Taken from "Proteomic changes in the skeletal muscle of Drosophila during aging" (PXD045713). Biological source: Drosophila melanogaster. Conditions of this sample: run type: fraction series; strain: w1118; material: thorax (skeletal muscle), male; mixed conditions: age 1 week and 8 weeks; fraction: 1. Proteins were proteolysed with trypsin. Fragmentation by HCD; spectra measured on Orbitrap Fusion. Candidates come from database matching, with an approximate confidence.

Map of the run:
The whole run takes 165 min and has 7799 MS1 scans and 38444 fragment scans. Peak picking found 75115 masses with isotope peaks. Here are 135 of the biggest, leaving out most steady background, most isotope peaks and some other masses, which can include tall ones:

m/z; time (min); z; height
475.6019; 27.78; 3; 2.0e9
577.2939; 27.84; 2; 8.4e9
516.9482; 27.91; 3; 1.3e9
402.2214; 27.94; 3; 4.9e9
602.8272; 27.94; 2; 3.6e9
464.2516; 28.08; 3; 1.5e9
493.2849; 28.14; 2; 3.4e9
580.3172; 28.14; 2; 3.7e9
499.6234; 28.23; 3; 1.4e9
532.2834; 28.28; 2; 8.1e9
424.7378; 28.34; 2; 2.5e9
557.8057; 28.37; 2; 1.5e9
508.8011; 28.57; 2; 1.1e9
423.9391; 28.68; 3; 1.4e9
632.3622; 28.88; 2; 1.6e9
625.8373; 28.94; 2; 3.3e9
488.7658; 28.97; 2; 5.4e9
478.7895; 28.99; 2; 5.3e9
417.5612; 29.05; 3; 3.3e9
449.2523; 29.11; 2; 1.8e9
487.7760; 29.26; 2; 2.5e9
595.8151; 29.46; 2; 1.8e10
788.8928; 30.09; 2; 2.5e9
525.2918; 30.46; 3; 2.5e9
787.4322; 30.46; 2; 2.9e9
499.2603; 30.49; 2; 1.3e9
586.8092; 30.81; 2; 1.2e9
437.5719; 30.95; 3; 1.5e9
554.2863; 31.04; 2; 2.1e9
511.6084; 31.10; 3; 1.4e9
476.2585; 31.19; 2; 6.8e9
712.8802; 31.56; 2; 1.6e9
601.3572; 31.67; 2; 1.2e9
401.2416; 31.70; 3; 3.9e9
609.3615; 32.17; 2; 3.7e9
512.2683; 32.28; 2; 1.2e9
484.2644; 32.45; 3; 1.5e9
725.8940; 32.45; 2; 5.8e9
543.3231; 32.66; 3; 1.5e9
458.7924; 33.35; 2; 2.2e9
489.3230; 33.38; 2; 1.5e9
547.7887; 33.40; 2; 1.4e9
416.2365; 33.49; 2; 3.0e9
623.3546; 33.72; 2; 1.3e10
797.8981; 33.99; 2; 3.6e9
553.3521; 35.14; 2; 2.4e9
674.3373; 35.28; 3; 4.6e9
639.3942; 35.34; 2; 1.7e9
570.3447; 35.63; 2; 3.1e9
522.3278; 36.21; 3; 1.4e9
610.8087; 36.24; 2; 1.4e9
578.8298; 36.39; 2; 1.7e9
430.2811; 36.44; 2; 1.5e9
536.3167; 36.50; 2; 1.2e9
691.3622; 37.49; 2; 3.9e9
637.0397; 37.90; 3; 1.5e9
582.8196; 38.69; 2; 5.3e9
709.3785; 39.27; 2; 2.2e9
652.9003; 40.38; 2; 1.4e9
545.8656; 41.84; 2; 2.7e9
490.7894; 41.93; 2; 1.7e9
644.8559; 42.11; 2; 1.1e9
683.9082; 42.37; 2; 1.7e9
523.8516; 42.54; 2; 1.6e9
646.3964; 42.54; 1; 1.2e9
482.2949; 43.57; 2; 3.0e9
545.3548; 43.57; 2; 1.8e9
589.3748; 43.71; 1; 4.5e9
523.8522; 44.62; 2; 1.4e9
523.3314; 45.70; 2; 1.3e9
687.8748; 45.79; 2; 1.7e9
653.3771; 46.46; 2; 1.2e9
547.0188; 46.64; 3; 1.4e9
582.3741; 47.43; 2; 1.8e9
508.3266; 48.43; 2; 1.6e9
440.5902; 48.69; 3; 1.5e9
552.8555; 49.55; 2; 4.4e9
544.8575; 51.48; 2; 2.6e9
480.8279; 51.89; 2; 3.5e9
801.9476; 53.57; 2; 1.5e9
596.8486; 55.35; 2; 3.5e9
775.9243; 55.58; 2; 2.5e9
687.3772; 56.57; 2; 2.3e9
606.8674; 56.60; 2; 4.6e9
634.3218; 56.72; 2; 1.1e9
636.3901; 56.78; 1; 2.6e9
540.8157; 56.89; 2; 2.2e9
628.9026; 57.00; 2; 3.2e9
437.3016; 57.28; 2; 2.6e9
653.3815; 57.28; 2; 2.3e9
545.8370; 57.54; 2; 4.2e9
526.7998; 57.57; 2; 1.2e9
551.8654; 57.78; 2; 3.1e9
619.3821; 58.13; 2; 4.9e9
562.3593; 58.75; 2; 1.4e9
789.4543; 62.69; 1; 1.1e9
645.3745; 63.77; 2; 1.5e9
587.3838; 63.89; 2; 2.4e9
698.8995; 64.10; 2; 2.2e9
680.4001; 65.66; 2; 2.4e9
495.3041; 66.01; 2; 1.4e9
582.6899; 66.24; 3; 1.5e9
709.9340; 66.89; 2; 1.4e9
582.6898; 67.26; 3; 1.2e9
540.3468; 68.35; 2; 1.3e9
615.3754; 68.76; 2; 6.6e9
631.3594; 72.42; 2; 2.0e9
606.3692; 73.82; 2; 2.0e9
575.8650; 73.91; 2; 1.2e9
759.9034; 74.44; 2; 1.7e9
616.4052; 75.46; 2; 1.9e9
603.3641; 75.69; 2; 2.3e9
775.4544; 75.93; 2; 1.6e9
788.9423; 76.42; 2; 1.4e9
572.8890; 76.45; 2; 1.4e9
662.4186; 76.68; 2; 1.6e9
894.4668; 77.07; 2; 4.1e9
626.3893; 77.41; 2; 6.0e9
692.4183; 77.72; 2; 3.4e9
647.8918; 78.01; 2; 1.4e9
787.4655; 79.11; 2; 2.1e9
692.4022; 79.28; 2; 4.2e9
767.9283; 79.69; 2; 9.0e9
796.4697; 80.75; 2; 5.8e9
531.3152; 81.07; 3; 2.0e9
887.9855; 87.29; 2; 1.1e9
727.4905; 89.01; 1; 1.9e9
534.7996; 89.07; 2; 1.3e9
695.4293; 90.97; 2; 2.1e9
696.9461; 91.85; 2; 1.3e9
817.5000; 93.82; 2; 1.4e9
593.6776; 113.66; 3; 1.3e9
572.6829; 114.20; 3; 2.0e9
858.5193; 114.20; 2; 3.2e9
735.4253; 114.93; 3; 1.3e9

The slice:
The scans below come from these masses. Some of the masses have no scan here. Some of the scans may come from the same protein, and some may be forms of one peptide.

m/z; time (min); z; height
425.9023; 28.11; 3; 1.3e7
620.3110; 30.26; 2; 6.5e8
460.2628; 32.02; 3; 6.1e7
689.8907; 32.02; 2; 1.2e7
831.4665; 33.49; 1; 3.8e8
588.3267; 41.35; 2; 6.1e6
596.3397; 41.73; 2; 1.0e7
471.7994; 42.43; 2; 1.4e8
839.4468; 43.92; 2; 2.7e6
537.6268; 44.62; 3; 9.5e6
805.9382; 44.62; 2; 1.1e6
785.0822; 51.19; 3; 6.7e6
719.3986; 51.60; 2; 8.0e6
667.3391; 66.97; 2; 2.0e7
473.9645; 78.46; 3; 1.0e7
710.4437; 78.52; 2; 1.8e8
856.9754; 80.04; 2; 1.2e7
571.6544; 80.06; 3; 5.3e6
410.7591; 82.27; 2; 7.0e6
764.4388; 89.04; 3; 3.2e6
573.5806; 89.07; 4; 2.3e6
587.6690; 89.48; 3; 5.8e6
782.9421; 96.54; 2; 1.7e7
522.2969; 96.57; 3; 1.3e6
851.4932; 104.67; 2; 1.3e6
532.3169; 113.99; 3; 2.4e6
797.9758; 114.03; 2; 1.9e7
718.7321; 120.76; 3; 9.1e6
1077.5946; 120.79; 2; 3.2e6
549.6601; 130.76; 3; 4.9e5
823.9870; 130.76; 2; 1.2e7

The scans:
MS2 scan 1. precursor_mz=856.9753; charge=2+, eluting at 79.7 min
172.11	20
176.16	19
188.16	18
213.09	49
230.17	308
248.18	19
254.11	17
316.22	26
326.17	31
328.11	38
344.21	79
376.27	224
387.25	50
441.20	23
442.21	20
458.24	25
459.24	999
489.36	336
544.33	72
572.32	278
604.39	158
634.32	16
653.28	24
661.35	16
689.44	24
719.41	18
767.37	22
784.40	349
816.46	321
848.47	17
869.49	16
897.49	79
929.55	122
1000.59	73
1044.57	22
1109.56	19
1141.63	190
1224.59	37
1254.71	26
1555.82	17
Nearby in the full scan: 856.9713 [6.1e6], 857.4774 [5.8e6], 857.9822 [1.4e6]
Leading candidate: [TMT6plex]-NDIPDIPDDIK[TMT6plex] (99%)
Fragment annotation: 459.24 b2 | 784.40 b5 | 489.36 y2 | 816.46 y5 | 230.17 whole tag | 572.32 b3 | 376.27 y1 | 1141.63 y8 | 604.39 y3 | 929.55 y6 | 897.49 b6 | 344.21 b1 | 544.33 a3 | 213.09 int. PD | 328.11 int. PDD | 1224.59 b9 | 326.17 int. DIP | 1254.71 y9 | 316.22 a1 | 653.28 int. PDIPDD | 441.20 int. DIPD | 1044.57 y7 | 767.37 b5-NH3 | 442.21 b2-NH3 | 1109.56 b8 | 719.41 y4 | 848.47 precursor-NH3²⁺ | 869.49 a6

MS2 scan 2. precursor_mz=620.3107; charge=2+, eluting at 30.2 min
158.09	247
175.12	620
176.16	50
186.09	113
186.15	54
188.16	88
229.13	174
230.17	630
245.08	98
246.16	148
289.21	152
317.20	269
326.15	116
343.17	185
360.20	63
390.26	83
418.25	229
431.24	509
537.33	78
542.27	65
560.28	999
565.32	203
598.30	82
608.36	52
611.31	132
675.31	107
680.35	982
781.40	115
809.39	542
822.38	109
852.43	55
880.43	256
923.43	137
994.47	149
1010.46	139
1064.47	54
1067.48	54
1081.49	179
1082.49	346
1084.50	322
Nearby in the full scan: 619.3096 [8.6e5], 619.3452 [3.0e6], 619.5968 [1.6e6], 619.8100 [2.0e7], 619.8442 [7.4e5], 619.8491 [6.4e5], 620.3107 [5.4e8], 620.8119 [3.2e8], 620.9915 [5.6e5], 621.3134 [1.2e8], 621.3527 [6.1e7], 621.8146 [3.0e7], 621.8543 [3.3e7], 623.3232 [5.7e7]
Leading candidate: [TMT6plex]-STFDEANAR (99%)
Fragment annotation: 560.28 y5 | 680.35 b4 | 230.17 whole tag | 175.12 y1 | 809.39 b5 | 431.24 y4 | 317.20 b1 | 880.43 b6 | 158.09 y1-NH3 | 418.25 b2 | 565.32 b3 | 343.17 y3-NH3 | 229.13 y2-NH3 | 289.21 a1 | 994.47 b7 | 246.16 y2 | 923.43 y8 | 611.31 precursor-H2O²⁺ | 781.40 a5 | 186.09 int. AN | 822.38 y7 | 675.31 y6 | 245.08 int. DE | 390.26 a2 | 537.33 a3 | 542.27 y5-H2O | 360.20 y3 | 852.43 a6

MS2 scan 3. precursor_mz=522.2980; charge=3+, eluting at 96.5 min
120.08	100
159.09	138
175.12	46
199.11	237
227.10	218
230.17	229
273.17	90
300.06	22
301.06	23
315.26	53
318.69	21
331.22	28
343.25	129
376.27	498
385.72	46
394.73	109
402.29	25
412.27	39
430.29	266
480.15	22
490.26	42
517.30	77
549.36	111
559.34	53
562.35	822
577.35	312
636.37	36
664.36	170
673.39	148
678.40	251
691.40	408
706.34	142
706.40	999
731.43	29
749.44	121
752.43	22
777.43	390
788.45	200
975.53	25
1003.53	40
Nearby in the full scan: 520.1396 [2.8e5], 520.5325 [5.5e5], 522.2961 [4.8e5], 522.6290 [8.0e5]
Leading candidate: [TMT6plex]-LSFEAPEWK[TMT6plex] (99%)
Fragment annotation: 706.40 b4 | 562.35 y2 | 376.27 y1 | 691.40 y3 | 777.43 b5 | 577.35 b3 | 430.29 b2 | 678.40 a4 | 199.11 int. PE-CO | 230.17 whole tag | 227.10 int. PE | 788.45 y4 | 673.39 y3-H2O | 159.09 immonium W | 343.25 b1 | 749.44 a5 | 549.36 a3 | 394.73 y4²⁺ | 120.08 immonium F | 273.17 y2-NH3²⁺ | 315.26 a1 | 559.34 b3-H2O | 385.72 y4-H2O²⁺ | 1003.53 b7 | 412.27 b2-H2O | 975.53 a7 | 402.29 a2

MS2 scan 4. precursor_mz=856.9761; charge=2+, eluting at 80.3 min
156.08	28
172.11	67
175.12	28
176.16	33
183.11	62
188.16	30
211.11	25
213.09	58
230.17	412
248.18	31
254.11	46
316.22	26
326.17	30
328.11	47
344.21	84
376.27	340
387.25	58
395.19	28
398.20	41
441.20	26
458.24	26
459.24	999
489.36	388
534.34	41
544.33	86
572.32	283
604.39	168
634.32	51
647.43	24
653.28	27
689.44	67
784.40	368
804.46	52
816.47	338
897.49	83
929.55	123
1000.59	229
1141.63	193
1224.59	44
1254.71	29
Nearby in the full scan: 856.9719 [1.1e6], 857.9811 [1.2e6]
The same precursor as scan 1. The peaks in common include scan 1's b9, y1, y2, y3, y5, y6, y8 and y9.
Leading candidate: [TMT6plex]-NDIPDIPDDIK[TMT6plex] (99%)
Fragment annotation: 459.24 b2 | 230.17 whole tag | 489.36 y2 | 784.40 b5 | 376.27 y1 | 816.47 y5 | 572.32 b3 | 1141.63 y8 | 604.39 y3 | 929.55 y6 | 544.33 a3 | 344.21 b1 | 897.49 b6 | 213.09 int. PD | 328.11 int. PDD | 1224.59 b9 | 326.17 int. DIP | 1254.71 y9 | 653.28 int. PDIPDD | 441.20 int. DIPD | 316.22 a1

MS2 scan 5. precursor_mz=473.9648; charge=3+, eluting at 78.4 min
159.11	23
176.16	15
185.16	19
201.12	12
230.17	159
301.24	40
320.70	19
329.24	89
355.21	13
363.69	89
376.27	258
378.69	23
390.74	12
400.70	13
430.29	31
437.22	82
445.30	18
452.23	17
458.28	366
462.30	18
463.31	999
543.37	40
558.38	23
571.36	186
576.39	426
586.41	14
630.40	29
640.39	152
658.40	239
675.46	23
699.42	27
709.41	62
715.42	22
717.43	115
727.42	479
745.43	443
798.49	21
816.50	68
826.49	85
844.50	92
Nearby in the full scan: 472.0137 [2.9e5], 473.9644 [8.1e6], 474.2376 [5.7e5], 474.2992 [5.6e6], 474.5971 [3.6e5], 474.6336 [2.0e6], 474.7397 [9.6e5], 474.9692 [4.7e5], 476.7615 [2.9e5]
Leading candidate: [TMT6plex]-VELSSVISK[TMT6plex] (99%)
Fragment annotation: 463.31 y2 | 727.42 b5-H2O | 745.43 b5 | 576.39 y3 | 458.28 b2 | 376.27 y1 | 658.40 b4 | 571.36 b3 | 230.17 whole tag | 640.39 b4-H2O | 717.43 a5 | 844.50 b6 | 329.24 b1 | 826.49 b6-H2O | 816.50 a6 | 543.37 a3 | 301.24 a1 | 430.29 a2 | 630.40 a4 | 558.38 y3-H2O | 675.46 y4 | 445.30 y2-H2O | 201.12 int. LS

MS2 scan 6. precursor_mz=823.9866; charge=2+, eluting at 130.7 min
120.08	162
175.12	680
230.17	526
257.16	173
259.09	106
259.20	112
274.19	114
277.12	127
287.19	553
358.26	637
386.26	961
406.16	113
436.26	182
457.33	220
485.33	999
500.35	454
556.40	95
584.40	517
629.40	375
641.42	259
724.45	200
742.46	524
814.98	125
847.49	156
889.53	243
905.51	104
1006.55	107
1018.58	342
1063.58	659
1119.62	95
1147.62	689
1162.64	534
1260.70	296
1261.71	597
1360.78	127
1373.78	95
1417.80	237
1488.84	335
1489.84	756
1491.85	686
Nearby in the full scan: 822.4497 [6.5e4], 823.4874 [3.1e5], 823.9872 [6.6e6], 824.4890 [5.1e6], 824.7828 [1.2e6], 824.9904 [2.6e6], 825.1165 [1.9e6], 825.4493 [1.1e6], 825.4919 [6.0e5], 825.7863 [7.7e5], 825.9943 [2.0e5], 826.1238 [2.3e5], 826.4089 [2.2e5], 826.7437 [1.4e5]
Leading candidate: [TMT6plex]-GVVVGTFEELLVR (99%)
Fragment annotation: 485.33 b3 | 386.26 b2 | 1147.62 b9 | 175.12 y1 | 1063.58 y9 | 358.26 a2 | 1261.71 y11 | 287.19 b1 | 1162.64 y10 | 230.17 whole tag | 742.46 b6 | 584.40 b4 | 500.35 y4 | 629.40 y5 | 1018.58 b8 | 1260.70 b10 | 641.42 b5 | 889.53 b7 | 457.33 a3 | 724.45 b6-H2O | 257.16 y2-NH3 | 120.08 immonium F | 1360.78 y12 | 277.12 int. FE | 814.98 precursor-H2O²⁺ | 274.19 y2 | 406.16 int. FEE | 259.20 a1 | 1006.55 y8 | 259.09 int. EE | 905.51 y7 | 1373.78 b11 | 556.40 a4 | 1119.62 a9

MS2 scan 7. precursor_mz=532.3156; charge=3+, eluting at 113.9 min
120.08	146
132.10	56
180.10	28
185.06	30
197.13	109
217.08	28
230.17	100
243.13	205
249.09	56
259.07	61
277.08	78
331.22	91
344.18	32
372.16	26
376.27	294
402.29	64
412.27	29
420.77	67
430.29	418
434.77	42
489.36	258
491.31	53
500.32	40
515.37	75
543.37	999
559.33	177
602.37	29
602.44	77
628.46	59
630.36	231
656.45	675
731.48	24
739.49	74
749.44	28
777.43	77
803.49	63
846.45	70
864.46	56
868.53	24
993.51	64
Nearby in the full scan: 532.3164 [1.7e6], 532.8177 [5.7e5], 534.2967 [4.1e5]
Leading candidate: [TMT6plex]-SLEAFSELIK[TMT6plex] (90%)
Fragment annotation: 430.29 b2 | 376.27 y1 | 489.36 y2 | 630.36 b4 | 559.33 b3 | 120.08 immonium F | 230.17 whole tag | 602.44 y3 | 777.43 b5 | 846.45 b6-H2O | 993.51 b7 | 402.29 a2 | 864.46 b6 | 412.27 b2-H2O | 602.37 a4 | 749.44 a5 | 731.48 y4

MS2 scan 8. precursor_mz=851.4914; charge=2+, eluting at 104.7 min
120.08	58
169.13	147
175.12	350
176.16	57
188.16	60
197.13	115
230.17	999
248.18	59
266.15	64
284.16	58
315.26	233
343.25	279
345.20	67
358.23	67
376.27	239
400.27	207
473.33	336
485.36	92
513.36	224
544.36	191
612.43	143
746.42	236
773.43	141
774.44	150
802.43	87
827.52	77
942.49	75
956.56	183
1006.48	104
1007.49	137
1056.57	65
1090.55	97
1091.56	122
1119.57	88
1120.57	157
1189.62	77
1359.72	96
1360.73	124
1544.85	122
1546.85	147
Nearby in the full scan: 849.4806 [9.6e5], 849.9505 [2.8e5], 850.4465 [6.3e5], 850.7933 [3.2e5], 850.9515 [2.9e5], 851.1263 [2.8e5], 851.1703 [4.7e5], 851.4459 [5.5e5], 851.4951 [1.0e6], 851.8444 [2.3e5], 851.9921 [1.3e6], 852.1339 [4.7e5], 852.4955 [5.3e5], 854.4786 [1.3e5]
Leading candidate: [TMT6plex]-LGLVSQEPVLFDR (99%)
Fragment annotation: 230.17 whole tag | 175.12 y1 | 343.25 b1 | 746.42 y6 | 315.26 a1 | 513.36 b3 | 400.27 b2 | 956.56 b7 | 612.43 b4 | 1360.73 y12 iso1 | 1091.56 y9 iso1 | 1090.55 y9 | 1359.72 y12 | 485.36 a3 | 1189.62 y10 | 827.52 b6 | 120.08 immonium F

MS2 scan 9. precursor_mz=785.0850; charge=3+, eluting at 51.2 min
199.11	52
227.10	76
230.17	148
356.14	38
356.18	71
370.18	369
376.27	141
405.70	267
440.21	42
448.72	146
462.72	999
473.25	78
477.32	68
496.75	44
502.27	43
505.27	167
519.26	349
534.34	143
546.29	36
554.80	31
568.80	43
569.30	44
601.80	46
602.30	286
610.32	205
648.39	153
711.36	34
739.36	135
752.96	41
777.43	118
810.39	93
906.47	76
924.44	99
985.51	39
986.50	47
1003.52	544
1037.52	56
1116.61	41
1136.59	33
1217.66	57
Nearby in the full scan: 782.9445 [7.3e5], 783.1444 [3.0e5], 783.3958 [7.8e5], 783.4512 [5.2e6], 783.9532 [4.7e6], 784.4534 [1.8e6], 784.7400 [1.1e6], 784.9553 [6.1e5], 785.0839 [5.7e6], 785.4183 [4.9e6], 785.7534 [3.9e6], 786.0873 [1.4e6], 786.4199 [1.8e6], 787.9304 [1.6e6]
Leading candidate: [TMT6plex]-NEEHANLVTLPEENGTK[TMT6plex] (99%)
Fragment annotation: 462.72 b6²⁺ | 1003.52 y7 | 370.18 b4²⁺ | 519.26 b7²⁺ | 602.30 b3 | 405.70 b5²⁺ | 610.32 b9-H2O²⁺ | 648.39 y4 | 230.17 whole tag | 534.34 y3 | 376.27 y1 | 739.36 b4 | 777.43 y5 | 924.44 b6 | 810.39 b5 | 473.25 b2 | 227.10 int. PE | 906.47 y6 | 477.32 y2 | 1217.66 y9 | 1037.52 b7 | 199.11 int. PE-CO | 986.50 y7-NH3 | 569.30 b8²⁺ iso1 | 502.27 y7²⁺ | 568.80 b8²⁺ | 1116.61 y8 | 985.51 y7-H2O | 356.14 int. PEE | 711.36 a4 | 1136.59 b8

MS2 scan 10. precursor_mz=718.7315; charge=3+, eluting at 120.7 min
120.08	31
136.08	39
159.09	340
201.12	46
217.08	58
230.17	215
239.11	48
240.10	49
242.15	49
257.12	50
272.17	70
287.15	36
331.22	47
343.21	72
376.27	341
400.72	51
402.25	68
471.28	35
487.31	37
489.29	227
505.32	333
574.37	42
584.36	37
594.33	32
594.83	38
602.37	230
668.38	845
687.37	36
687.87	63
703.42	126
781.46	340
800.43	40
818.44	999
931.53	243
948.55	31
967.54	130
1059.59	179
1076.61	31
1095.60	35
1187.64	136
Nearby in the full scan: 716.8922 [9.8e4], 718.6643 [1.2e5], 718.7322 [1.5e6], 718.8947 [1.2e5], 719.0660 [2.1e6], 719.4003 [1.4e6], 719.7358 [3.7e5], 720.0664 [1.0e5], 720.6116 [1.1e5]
Leading candidate: [TMT6plex]-TASITDLQQWIYEK[TMT6plex] (99%)
Fragment annotation: 818.44 b6 | 668.38 y3 | 376.27 y1 | 781.46 y4 | 159.09 immonium W | 505.32 y2 | 931.53 b7 | 602.37 b4 | 489.29 b3 | 230.17 whole tag | 1059.59 b8 | 1187.64 b9 | 967.54 y5 | 703.42 b5 | 402.25 b2 | 217.08 int. TD | 257.12 int. QQ | 242.15 int. LQ | 331.22 b1 | 201.12 int. SI | 574.37 a4 | 800.43 b6-H2O | 136.08 immonium Y | 584.36 b4-H2O | 487.31 y2-H2O | 471.28 b3-H2O | 1095.60 y6

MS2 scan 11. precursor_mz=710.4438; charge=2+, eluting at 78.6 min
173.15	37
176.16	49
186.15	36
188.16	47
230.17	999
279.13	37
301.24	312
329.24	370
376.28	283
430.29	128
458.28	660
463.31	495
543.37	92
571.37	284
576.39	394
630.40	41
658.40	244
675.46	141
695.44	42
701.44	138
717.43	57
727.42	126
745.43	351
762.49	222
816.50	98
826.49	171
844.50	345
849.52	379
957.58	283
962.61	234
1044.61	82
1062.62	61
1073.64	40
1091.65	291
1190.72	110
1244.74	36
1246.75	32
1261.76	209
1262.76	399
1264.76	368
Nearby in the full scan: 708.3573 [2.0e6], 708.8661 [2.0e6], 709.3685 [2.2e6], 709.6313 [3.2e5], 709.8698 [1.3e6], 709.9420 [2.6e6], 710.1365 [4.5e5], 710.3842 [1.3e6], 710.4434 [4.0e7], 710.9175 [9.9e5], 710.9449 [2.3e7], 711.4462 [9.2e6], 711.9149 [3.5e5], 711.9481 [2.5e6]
The same neutral mass as scan 5, in a different charge state and at about the same time. Shared peaks include scan 5's b3, b4, b5, b6, y1, y2, y3 and y4.
Leading candidate: [TMT6plex]-VELSSVISK[TMT6plex] (99%)
Fragment annotation: 230.17 whole tag | 458.28 b2 | 463.31 y2 | 576.39 y3 | 849.52 y6 | 329.24 b1 | 745.43 b5 | 844.50 b6 | 301.24 a1 | 1091.65 y8 | 571.37 b3 | 376.28 y1 | 957.58 b7 | 658.40 b4 | 962.61 y7 | 762.49 y5 | 826.49 b6-H2O | 675.46 y4 | 701.44 precursor-H2O²⁺ | 430.29 a2 | 727.42 b5-H2O | 816.50 a6 | 543.37 a3 | 1044.61 b8 | 717.43 a5 | 630.40 a4 | 1073.64 y8-H2O

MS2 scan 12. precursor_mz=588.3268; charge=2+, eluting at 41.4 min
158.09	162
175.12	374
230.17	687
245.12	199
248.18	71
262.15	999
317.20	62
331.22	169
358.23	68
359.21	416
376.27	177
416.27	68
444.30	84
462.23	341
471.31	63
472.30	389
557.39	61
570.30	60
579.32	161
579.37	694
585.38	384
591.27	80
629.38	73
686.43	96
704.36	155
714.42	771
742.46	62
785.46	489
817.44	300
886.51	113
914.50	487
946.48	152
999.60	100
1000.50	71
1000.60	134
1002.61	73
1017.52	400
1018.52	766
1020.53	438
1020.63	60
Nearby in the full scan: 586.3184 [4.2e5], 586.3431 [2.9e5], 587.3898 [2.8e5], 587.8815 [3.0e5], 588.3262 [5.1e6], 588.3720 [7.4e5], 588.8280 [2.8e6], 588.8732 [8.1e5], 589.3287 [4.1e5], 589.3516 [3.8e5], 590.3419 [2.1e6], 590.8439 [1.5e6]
Leading candidate: [TMT6plex]-ELLEAESR (99%)
Fragment annotation: 262.15 y2 | 714.42 b4 | 230.17 whole tag | 785.46 b5 | 914.50 b6 | 359.21 b1 | 472.30 b2 | 585.38 b3 | 175.12 y1 | 462.23 y4 | 817.44 y7 | 245.12 y2-NH3 | 331.22 a1 | 158.09 y1-NH3 | 579.32 precursor-H2O²⁺ | 704.36 y6 | 886.51 a6 | 686.43 a4 | 444.30 a2 | 591.27 y5 | 557.39 a3

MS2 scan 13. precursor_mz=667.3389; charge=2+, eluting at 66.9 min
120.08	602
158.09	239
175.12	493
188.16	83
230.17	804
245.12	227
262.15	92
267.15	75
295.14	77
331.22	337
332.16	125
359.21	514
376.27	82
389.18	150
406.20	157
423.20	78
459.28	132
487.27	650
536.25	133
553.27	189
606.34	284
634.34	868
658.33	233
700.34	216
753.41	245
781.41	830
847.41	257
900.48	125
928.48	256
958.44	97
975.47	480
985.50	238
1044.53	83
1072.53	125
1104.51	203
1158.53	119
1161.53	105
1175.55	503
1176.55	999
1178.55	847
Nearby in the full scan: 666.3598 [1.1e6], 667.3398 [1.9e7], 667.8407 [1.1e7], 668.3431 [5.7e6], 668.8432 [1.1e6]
Leading candidate: [TMT6plex]-EQFFFGSSR (99%)
Fragment annotation: 634.34 b3 | 781.41 b4 | 230.17 whole tag | 487.27 b2 | 120.08 immonium F | 359.21 b1 | 175.12 y1 | 975.47 y8 | 331.22 a1 | 606.34 a3 | 847.41 y7 | 928.48 b5 | 753.41 a4 | 158.09 y1-NH3 | 985.50 b6 | 658.33 precursor-H2O²⁺ | 245.12 y2-NH3 | 700.34 y6 | 553.27 y5 | 406.20 y4 | 389.18 y4-NH3 | 536.25 y5-NH3 | 459.28 a2 | 332.16 y3-NH3 | 1072.53 b7 | 900.48 a5 | 958.44 y8-NH3 | 262.15 y2 | 1044.53 a7 | 423.20 int. QFF | 295.14 int. FF | 267.15 int. FF-CO

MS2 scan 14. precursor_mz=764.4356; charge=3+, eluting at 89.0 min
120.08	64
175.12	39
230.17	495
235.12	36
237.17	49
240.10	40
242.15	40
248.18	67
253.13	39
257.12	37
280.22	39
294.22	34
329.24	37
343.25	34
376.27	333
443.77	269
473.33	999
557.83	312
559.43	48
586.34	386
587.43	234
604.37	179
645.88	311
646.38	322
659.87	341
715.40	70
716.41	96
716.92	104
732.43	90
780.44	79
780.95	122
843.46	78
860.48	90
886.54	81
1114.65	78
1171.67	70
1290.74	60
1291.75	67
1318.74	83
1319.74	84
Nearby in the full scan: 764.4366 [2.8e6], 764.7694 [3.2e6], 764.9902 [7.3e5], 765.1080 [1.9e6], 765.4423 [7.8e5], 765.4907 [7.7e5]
Leading candidate: [TMT6plex]-K[TMT6plex]PSDLDGFIQQMPK[TMT6plex] (99%)
Fragment annotation: 473.33 y2 | 230.17 whole tag | 586.34 b7²⁺ | 659.87 b8²⁺ | 376.27 y1 | 557.83 b6²⁺ | 443.77 b4²⁺ | 587.43 b1 | 604.37 y3 | 780.95 b10²⁺ iso1 | 716.92 b9²⁺ iso1 | 716.41 b9²⁺ | 860.48 y5 | 732.43 y4 | 1319.74 b8 iso1 | 1318.74 b8 | 886.54 b4 | 780.44 b10²⁺ | 1114.65 b6 | 843.46 y5-NH3 | 715.40 y4-NH3 | 1171.67 b7 | 1291.75 a8 iso1 | 120.08 immonium F | 1290.74 a8 | 237.17 y2²⁺ | 559.43 a1 | 242.15 int. IQ | 257.12 int. QQ | 294.22 b1²⁺

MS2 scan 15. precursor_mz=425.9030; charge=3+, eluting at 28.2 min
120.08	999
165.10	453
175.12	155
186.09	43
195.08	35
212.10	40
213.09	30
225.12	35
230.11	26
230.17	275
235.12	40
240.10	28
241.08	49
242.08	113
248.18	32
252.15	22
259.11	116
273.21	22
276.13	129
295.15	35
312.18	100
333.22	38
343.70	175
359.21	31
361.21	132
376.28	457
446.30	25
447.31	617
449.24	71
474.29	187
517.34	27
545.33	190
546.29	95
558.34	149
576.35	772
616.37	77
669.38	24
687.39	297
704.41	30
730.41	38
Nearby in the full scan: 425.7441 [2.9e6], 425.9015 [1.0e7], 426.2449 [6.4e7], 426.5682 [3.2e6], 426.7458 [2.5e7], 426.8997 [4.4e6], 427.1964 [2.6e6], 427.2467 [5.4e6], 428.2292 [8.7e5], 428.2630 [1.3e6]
Leading candidate: [TMT6plex]-MLAANPHHR (99%)
Fragment annotation: 230.17 whole tag | 545.33 b3 | 474.29 b2 | 175.12 y1 | 361.21 b1 | 312.18 y2 | 546.29 y4 | 616.37 b4 | 449.24 y3 | 730.41 b5 | 333.22 a1 | 295.15 y2-NH3 | 225.12 y3²⁺ | 517.34 a3 | 446.30 a2

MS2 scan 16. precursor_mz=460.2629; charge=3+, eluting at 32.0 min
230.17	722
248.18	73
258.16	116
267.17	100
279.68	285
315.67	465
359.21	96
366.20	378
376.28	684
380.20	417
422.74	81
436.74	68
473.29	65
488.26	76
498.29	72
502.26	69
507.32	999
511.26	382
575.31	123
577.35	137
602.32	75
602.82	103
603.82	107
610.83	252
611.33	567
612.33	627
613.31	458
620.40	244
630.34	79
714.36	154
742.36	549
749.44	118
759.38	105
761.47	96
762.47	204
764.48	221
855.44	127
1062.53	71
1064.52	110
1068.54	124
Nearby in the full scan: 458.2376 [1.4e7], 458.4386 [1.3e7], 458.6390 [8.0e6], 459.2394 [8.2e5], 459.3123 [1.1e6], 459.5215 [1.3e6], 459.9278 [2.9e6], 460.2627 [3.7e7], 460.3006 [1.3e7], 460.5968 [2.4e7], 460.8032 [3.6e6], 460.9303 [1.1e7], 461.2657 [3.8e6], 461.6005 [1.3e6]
Leading candidate: [TMT6plex]-ERDEIMK[TMT6plex] (75%) / [TMT6plex]-ERDELMK[TMT6plex] (25%)
Fragment annotation for the first candidate: 507.32 y2 | 230.17 whole tag | 376.28 y1 | 612.33 b3-H2O | 742.36 b4-NH3 | 315.67 b3²⁺ | 613.31 b3-NH3 | 380.20 b4²⁺ | 620.40 y3 | 855.44 b5-NH3 | 749.44 y4 | 258.16 b2²⁺ | 759.38 b4 | 359.21 b1 | 630.34 b3 | 498.29 b2-NH3 | 502.26 b6²⁺ | 436.74 b5²⁺

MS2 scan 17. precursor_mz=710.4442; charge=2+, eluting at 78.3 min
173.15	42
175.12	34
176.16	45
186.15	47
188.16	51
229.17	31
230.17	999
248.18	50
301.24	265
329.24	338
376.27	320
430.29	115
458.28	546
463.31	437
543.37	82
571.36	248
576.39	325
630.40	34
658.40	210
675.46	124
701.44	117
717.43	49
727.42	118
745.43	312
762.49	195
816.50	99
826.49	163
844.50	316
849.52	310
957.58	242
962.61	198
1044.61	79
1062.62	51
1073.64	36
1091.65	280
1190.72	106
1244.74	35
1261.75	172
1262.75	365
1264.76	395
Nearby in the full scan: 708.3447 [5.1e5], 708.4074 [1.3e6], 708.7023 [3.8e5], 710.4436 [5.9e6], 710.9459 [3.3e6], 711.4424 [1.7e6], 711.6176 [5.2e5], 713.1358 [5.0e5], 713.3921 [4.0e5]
The same precursor as scan 11 and at about the same time. Recurring here: scan 11's y1, y2, y3, y4, y5, y6, y7 and y8.
Leading candidate: [TMT6plex]-VELSSVISK[TMT6plex] (99%)
Fragment annotation: 230.17 whole tag | 458.28 b2 | 463.31 y2 | 329.24 b1 | 576.39 y3 | 376.27 y1 | 844.50 b6 | 745.43 b5 | 849.52 y6 | 1091.65 y8 | 301.24 a1 | 571.36 b3 | 957.58 b7 | 658.40 b4 | 962.61 y7 | 762.49 y5 | 826.49 b6-H2O | 675.46 y4 | 727.42 b5-H2O | 701.44 precursor-H2O²⁺ | 430.29 a2 | 816.50 a6 | 543.37 a3 | 1044.61 b8 | 717.43 a5 | 1073.64 y8-H2O | 630.40 a4

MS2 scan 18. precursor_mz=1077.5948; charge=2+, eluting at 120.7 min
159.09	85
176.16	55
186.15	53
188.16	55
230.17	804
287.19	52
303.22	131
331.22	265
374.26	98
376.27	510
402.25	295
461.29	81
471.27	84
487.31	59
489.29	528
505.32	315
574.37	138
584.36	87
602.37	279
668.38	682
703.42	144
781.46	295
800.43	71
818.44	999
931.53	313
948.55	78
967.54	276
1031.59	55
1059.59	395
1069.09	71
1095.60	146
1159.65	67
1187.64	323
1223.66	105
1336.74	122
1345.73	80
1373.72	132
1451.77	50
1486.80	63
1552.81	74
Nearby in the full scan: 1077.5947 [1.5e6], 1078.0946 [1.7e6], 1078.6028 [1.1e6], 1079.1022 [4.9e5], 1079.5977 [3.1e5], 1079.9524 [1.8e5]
The same neutral mass as scan 10, at another charge and at about the same time. Recurring here: scan 10's b8, b9, y1, y2, y3, y4, y5 and y6.
Leading candidate: [TMT6plex]-TASITDLQQWIYEK[TMT6plex] (99%)
Fragment annotation: 818.44 b6 | 230.17 whole tag | 668.38 y3 | 489.29 b3 | 376.27 y1 | 1059.59 b8 | 1187.64 b9 | 505.32 y2 | 931.53 b7 | 781.46 y4 | 402.25 b2 | 602.37 b4 | 967.54 y5 | 331.22 b1 | 1095.60 y6 | 703.42 b5 | 574.37 a4 | 1373.72 b10 | 303.22 a1 | 1336.74 y8 | 1223.66 y7 | 374.26 a2 | 584.36 b4-H2O | 159.09 immonium W | 471.27 b3-H2O | 461.29 a3 | 1345.73 a10 | 1552.81 y10 | 800.43 b6-H2O | 1069.09 precursor-NH3²⁺ | 1159.65 a9 | 1486.80 b11 | 487.31 y2-H2O | 1031.59 a8 | 1451.77 y9

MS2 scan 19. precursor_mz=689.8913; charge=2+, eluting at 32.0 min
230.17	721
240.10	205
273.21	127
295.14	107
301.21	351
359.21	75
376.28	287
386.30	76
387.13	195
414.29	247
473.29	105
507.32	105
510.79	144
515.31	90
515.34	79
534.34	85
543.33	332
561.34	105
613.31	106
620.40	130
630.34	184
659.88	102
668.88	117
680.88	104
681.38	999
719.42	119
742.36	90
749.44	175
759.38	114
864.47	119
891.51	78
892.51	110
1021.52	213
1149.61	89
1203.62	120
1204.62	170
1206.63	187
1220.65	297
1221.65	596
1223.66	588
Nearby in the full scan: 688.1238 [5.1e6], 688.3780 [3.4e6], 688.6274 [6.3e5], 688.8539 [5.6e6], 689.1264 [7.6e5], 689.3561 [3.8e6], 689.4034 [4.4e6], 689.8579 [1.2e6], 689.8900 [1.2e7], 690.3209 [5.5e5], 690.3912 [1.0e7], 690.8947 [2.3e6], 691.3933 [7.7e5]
Leading candidate: [TMT6plex]-ERDEIMK[TMT6plex] (75%) / [TMT6plex]-ERDELMK[TMT6plex] (25%)
Fragment annotation for the first candidate: 681.38 precursor-NH3²⁺ | 230.17 whole tag | 376.28 y1 | 630.34 b3 | 749.44 y4 | 510.79 y6²⁺ | 620.40 y3 | 864.47 y5 | 759.38 b4 | 613.31 b3-NH3 | 507.32 y2 | 680.88 precursor-H2O²⁺ | 742.36 b4-NH3 | 515.31 b2 | 359.21 b1

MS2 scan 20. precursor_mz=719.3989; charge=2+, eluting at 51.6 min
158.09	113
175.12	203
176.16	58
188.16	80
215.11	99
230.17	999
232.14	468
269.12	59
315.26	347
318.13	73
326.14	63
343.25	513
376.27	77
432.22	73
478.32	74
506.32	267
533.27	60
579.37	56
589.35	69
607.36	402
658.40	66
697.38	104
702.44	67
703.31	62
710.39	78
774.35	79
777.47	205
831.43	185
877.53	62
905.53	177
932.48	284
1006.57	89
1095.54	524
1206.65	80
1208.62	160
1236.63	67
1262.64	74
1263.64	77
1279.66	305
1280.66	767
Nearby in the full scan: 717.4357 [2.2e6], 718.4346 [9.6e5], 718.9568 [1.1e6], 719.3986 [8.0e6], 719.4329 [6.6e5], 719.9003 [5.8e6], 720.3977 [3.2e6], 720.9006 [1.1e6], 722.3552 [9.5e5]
Leading candidate: [TMT6plex]-LYTIGQTAEGR (99%)
Fragment annotation: 230.17 whole tag | 1095.54 y10 | 343.25 b1 | 232.14 y2 | 607.36 b3 | 315.26 a1 | 932.48 y9 | 506.32 b2 | 777.47 b5 | 175.12 y1 | 831.43 y8 | 905.53 b6 | 158.09 y1-NH3 | 215.11 y2-NH3 | 1006.57 b7 | 1206.65 b9 | 710.39 precursor-H2O²⁺ | 478.32 a2 | 432.22 y4 | 589.35 b3-H2O | 702.44 b4-H2O | 877.53 a6 | 533.27 y5 | 579.37 a3

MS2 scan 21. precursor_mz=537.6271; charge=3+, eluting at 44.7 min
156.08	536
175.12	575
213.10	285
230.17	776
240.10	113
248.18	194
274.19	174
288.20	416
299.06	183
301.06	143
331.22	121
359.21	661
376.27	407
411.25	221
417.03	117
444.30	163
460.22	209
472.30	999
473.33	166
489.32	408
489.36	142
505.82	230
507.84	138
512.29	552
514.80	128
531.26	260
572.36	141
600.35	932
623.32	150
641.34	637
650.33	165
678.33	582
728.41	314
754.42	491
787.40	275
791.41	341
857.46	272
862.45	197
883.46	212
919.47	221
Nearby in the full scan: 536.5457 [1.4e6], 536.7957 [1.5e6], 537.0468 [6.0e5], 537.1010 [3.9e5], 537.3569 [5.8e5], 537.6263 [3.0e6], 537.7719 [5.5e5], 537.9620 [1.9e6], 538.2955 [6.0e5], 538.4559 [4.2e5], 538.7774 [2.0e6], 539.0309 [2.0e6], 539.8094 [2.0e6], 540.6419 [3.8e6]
Leading candidate: [TMT6plex]-ELQQELETHVR (99%)
Fragment annotation: 472.30 b2 | 600.35 b3 | 230.17 whole tag | 359.21 b1 | 641.34 y5 | 175.12 y1 | 512.29 y4 | 754.42 y6 | 728.41 b4 | 857.46 b5 | 411.25 y3 | 883.46 y7 | 274.19 y2 | 444.30 a2 | 623.32 y5-H2O | 572.36 a3 | 331.22 a1

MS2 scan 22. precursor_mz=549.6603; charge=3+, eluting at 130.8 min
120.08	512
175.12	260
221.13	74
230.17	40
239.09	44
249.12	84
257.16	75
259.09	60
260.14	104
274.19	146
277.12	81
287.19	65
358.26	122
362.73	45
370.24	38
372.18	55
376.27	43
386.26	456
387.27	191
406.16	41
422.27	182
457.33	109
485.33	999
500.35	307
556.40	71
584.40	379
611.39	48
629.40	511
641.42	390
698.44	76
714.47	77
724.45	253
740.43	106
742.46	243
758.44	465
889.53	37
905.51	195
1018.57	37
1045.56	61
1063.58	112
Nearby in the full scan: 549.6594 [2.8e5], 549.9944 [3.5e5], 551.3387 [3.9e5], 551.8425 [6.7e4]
The same neutral mass as scan 6, at another charge and at about the same time. Recurring here: that scan's b7, b8, y1, y2, y4, y5, y7 and y9.
Leading candidate: [TMT6plex]-GVVVGTFEELLVR (99%)
Fragment annotation: 485.33 b3 | 120.08 immonium F | 629.40 y5 | 758.44 y6 | 386.26 b2 | 641.42 b5 | 584.40 b4 | 500.35 y4 | 175.12 y1 | 724.45 b6-H2O | 742.46 b6 | 905.51 y7 | 387.27 y3 | 274.19 y2 | 358.26 a2 | 1063.58 y9 | 457.33 a3 | 740.43 y6-H2O | 249.12 int. TF | 277.12 int. FE | 714.47 a6 | 257.16 y2-NH3 | 221.13 int. TF-CO | 556.40 a4 | 287.19 b1 | 1045.56 y9-H2O | 259.09 int. EE | 372.18 int. EEL | 611.39 y5-H2O | 406.16 int. FEE | 230.17 whole tag | 370.24 y3-NH3 | 889.53 b7 | 1018.57 b8

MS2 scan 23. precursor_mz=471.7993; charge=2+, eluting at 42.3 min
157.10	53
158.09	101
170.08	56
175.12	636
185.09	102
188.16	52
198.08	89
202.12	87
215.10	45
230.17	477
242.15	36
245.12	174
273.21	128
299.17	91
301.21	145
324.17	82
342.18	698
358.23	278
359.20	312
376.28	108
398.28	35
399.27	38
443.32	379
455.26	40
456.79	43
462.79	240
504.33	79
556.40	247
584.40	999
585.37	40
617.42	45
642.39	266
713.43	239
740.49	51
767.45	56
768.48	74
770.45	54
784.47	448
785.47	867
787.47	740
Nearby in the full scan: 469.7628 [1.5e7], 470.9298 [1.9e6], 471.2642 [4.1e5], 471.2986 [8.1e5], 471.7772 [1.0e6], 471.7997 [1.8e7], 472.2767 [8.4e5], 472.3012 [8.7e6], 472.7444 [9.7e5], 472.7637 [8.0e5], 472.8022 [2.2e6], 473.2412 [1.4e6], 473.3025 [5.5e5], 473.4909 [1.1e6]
Leading candidate: [TMT6plex]-AGLIPSR (35%)
Fragment annotation: 584.40 b4 | 342.18 y3-NH3 | 175.12 y1 | 230.17 whole tag | 443.32 a3 | 359.20 y3 | 358.23 b2 | 642.39 y6 | 556.40 a4 | 462.79 precursor-H2O²⁺ | 245.12 y2-NH3 | 301.21 b1 | 273.21 a1 | 185.09 int. PS | 158.09 y1-NH3 | 768.48 b6 | 157.10 int. PS-CO | 740.49 a6 | 455.26 y4-NH3 | 585.37 y5

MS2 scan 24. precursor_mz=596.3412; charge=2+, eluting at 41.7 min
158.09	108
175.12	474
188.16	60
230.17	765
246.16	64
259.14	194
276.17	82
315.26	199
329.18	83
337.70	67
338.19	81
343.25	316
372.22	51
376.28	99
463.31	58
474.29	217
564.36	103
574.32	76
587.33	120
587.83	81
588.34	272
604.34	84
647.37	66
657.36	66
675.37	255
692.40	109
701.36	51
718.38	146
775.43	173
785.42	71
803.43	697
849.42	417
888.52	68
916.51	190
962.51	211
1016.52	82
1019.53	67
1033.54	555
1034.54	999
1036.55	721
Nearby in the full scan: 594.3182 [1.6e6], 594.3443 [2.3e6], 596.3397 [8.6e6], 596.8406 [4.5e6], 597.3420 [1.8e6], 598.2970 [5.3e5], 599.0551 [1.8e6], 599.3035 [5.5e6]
Leading candidate: [TMT6plex]-LMNSQITR (99%)
Fragment annotation: 230.17 whole tag | 803.43 b5 | 175.12 y1 | 849.42 y7 | 343.25 b1 | 588.34 b3 | 675.37 b4 | 474.29 b2 | 315.26 a1 | 259.14 y2-NH3 | 916.51 b6 | 775.43 a5 | 718.38 y6 | 587.33 precursor-H2O²⁺ | 158.09 y1-NH3 | 604.34 y5 | 329.18 int. SQI | 276.17 y2 | 587.83 precursor-NH3²⁺ | 785.42 b5-H2O | 888.52 a6 | 657.36 b4-H2O | 647.37 a4 | 372.22 y3-NH3 | 701.36 y6-NH3

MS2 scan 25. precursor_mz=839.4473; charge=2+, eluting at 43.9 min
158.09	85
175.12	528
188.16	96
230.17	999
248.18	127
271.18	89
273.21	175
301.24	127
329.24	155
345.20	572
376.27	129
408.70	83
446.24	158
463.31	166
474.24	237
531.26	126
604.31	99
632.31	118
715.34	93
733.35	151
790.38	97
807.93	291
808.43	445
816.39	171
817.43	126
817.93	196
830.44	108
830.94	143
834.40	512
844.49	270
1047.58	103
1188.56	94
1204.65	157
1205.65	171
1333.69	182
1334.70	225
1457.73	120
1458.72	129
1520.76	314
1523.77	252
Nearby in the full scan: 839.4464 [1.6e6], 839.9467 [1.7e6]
Leading candidate: [TMT6plex]-DEGTTTPTSSLAIR (99%)
Fragment annotation: 230.17 whole tag | 345.20 b1 | 175.12 y1 | 834.40 b6 | 844.49 y8 | 474.24 b2 | 1334.70 y13 iso1 | 1333.69 y13 | 816.39 b6-H2O | 1205.65 y12 iso1 | 446.24 a2 | 1204.65 y12 | 733.35 b5 | 830.94 precursor-H2O²⁺ iso1 | 531.26 b3 | 632.31 b4 | 830.44 precursor-H2O²⁺ | 604.31 a4 | 1188.56 b10-H2O | 715.34 b5-H2O | 271.18 y2-NH3 | 158.09 y1-NH3

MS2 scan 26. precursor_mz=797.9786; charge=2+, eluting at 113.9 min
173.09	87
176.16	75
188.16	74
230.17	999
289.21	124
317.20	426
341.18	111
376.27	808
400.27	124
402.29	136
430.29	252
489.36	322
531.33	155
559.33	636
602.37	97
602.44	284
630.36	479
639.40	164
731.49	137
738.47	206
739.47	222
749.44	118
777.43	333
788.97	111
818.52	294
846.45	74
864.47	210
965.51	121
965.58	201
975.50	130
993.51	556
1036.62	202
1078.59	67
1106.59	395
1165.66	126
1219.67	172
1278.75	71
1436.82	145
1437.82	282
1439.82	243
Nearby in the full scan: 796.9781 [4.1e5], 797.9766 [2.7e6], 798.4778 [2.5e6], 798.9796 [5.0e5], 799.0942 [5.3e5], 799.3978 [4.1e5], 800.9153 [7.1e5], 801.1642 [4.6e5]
The same neutral mass as scan 7, at another charge and at about the same time. Recurring here: scan 7's b4, b5, b6, b7, y1, y2, y3 and y4.
Leading candidate: [TMT6plex]-SLEAFSELIK[TMT6plex] (99%)
Fragment annotation: 230.17 whole tag | 376.27 y1 | 559.33 b3 | 993.51 b7 | 630.36 b4 | 317.20 b1 | 1106.59 b8 | 777.43 b5 | 489.36 y2 | 818.52 y5 | 602.44 y3 | 430.29 b2 | 864.47 b6 | 1036.62 y7 | 965.58 y6 | 1219.67 b9 | 531.33 a3 | 731.49 y4 | 402.29 a2 | 975.50 b7-H2O | 1165.66 y8 | 289.21 a1 | 965.51 a7 | 749.44 a5 | 788.97 precursor-H2O²⁺ | 602.37 a4 | 846.45 b6-H2O | 1278.75 y9 | 1078.59 a8

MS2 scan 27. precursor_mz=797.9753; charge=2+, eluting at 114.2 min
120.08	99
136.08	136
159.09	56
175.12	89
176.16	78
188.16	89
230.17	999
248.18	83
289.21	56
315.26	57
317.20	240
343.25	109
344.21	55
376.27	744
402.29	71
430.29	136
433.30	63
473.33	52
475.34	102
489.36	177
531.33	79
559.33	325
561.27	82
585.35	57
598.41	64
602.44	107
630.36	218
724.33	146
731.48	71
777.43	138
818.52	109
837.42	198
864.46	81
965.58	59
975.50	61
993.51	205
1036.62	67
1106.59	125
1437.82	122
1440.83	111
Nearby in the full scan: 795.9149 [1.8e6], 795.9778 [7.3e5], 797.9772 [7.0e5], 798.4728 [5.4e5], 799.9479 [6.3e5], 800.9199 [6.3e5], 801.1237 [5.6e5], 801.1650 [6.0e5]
The same precursor as scan 26 and at about the same time. The peaks in common include that scan's b8, y1, y2, y3, y4, y5, y6 and y7.
Leading candidate: [TMT6plex]-SLEAFSELIK[TMT6plex] (99%)
Fragment annotation: 230.17 whole tag | 376.27 y1 | 559.33 b3 | 317.20 b1 | 630.36 b4 | 993.51 b7 | 489.36 y2 | 777.43 b5 | 430.29 b2 | 1106.59 b8 | 818.52 y5 | 602.44 y3 | 120.08 immonium F | 864.46 b6 | 531.33 a3 | 402.29 a2 | 731.48 y4 | 1036.62 y7 | 975.50 b7-H2O | 965.58 y6 | 289.21 a1

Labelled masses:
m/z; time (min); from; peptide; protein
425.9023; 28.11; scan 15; [TMT6plex]-MLAANPHHR; CASK
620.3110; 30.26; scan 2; [TMT6plex]-STFDEANAR; metro
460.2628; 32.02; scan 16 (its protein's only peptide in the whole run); [TMT6plex]-ERDEIMK[TMT6plex] (I or L uncertain); CG7483 (or a close relative) (rests on one peptide)
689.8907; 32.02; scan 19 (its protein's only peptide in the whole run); [TMT6plex]-ERDEIMK[TMT6plex] (I or L uncertain); CG7483 (or a close relative) (rests on one peptide)
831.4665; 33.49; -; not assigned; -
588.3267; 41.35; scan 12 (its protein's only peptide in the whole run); [TMT6plex]-ELLEAESR; EG:34F3.4 (rests on one peptide)
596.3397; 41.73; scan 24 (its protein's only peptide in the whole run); [TMT6plex]-LMNSQITR; Pak3 (rests on one peptide)
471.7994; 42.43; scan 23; [TMT6plex]-AGLIPSR (only a guess); metro, if the peptide is right
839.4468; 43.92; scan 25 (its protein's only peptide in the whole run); [TMT6plex]-DEGTTTPTSSLAIR; GH17475p (Q9VLN8) (rests on one peptide)
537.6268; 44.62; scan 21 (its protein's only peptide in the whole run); [TMT6plex]-ELQQELETHVR; SMC3 (rests on one peptide)
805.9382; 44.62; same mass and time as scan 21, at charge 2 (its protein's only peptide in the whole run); [TMT6plex]-ELQQELETHVR; SMC3 (rests on one peptide)
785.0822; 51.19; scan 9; [TMT6plex]-NEEHANLVTLPEENGTK[TMT6plex]; scrib
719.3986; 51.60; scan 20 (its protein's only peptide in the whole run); [TMT6plex]-LYTIGQTAEGR; RE43153p (Q9W478) (rests on one peptide)
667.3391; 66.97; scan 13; [TMT6plex]-EQFFFGSSR; scrib
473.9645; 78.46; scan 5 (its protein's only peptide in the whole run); [TMT6plex]-VELSSVISK[TMT6plex]; Dad1 (rests on one peptide)
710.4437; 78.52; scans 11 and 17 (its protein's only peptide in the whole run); [TMT6plex]-VELSSVISK[TMT6plex]; Dad1 (rests on one peptide)
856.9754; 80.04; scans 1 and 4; [TMT6plex]-NDIPDIPDDIK[TMT6plex]; scrib
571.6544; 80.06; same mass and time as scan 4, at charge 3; [TMT6plex]-NDIPDIPDDIK[TMT6plex]; scrib
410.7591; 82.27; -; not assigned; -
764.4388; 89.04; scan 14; [TMT6plex]-K[TMT6plex]PSDLDGFIQQMPK[TMT6plex]; chb
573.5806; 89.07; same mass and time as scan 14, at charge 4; [TMT6plex]-K[TMT6plex]PSDLDGFIQQMPK[TMT6plex]; chb
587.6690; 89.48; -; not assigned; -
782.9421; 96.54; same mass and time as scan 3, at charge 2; [TMT6plex]-LSFEAPEWK[TMT6plex]; CASK
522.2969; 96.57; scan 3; [TMT6plex]-LSFEAPEWK[TMT6plex]; CASK
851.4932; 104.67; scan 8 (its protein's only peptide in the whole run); [TMT6plex]-LGLVSQEPVLFDR; Mdr49 (rests on one peptide)
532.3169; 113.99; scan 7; [TMT6plex]-SLEAFSELIK[TMT6plex]; chb
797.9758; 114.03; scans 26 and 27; [TMT6plex]-SLEAFSELIK[TMT6plex]; chb
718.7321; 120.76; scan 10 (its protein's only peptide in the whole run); [TMT6plex]-TASITDLQQWIYEK[TMT6plex]; palmitoyl-protein hydrolase (Q9VGV9) (rests on one peptide)
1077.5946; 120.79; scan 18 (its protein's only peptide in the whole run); [TMT6plex]-TASITDLQQWIYEK[TMT6plex]; palmitoyl-protein hydrolase (Q9VGV9) (rests on one peptide)
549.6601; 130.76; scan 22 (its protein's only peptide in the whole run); [TMT6plex]-GVVVGTFEELLVR; Drep2 (rests on one peptide)
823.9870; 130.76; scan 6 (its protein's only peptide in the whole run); [TMT6plex]-GVVVGTFEELLVR; Drep2 (rests on one peptide)

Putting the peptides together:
- Scans 1, 4, 9 and 13: 3 peptides of Scribble, isoform N (scrib, A0A0B4K6I1). These scans cover residues 93-103, 512-528 and 1988-1996 of its 2554 residues.
- Scans 3 and 15: 2 peptides of Peripheral plasma membrane protein CASK (CASK, Q24210). These scans cover residues 237-245 and 258-266 of its 898 residues.
- Scans 7, 14, 26 and 27: 2 peptides of CLIP-associating protein (chb, Q9NBD7). These scans cover residues 5-18 and 69-78 of its 1491 residues.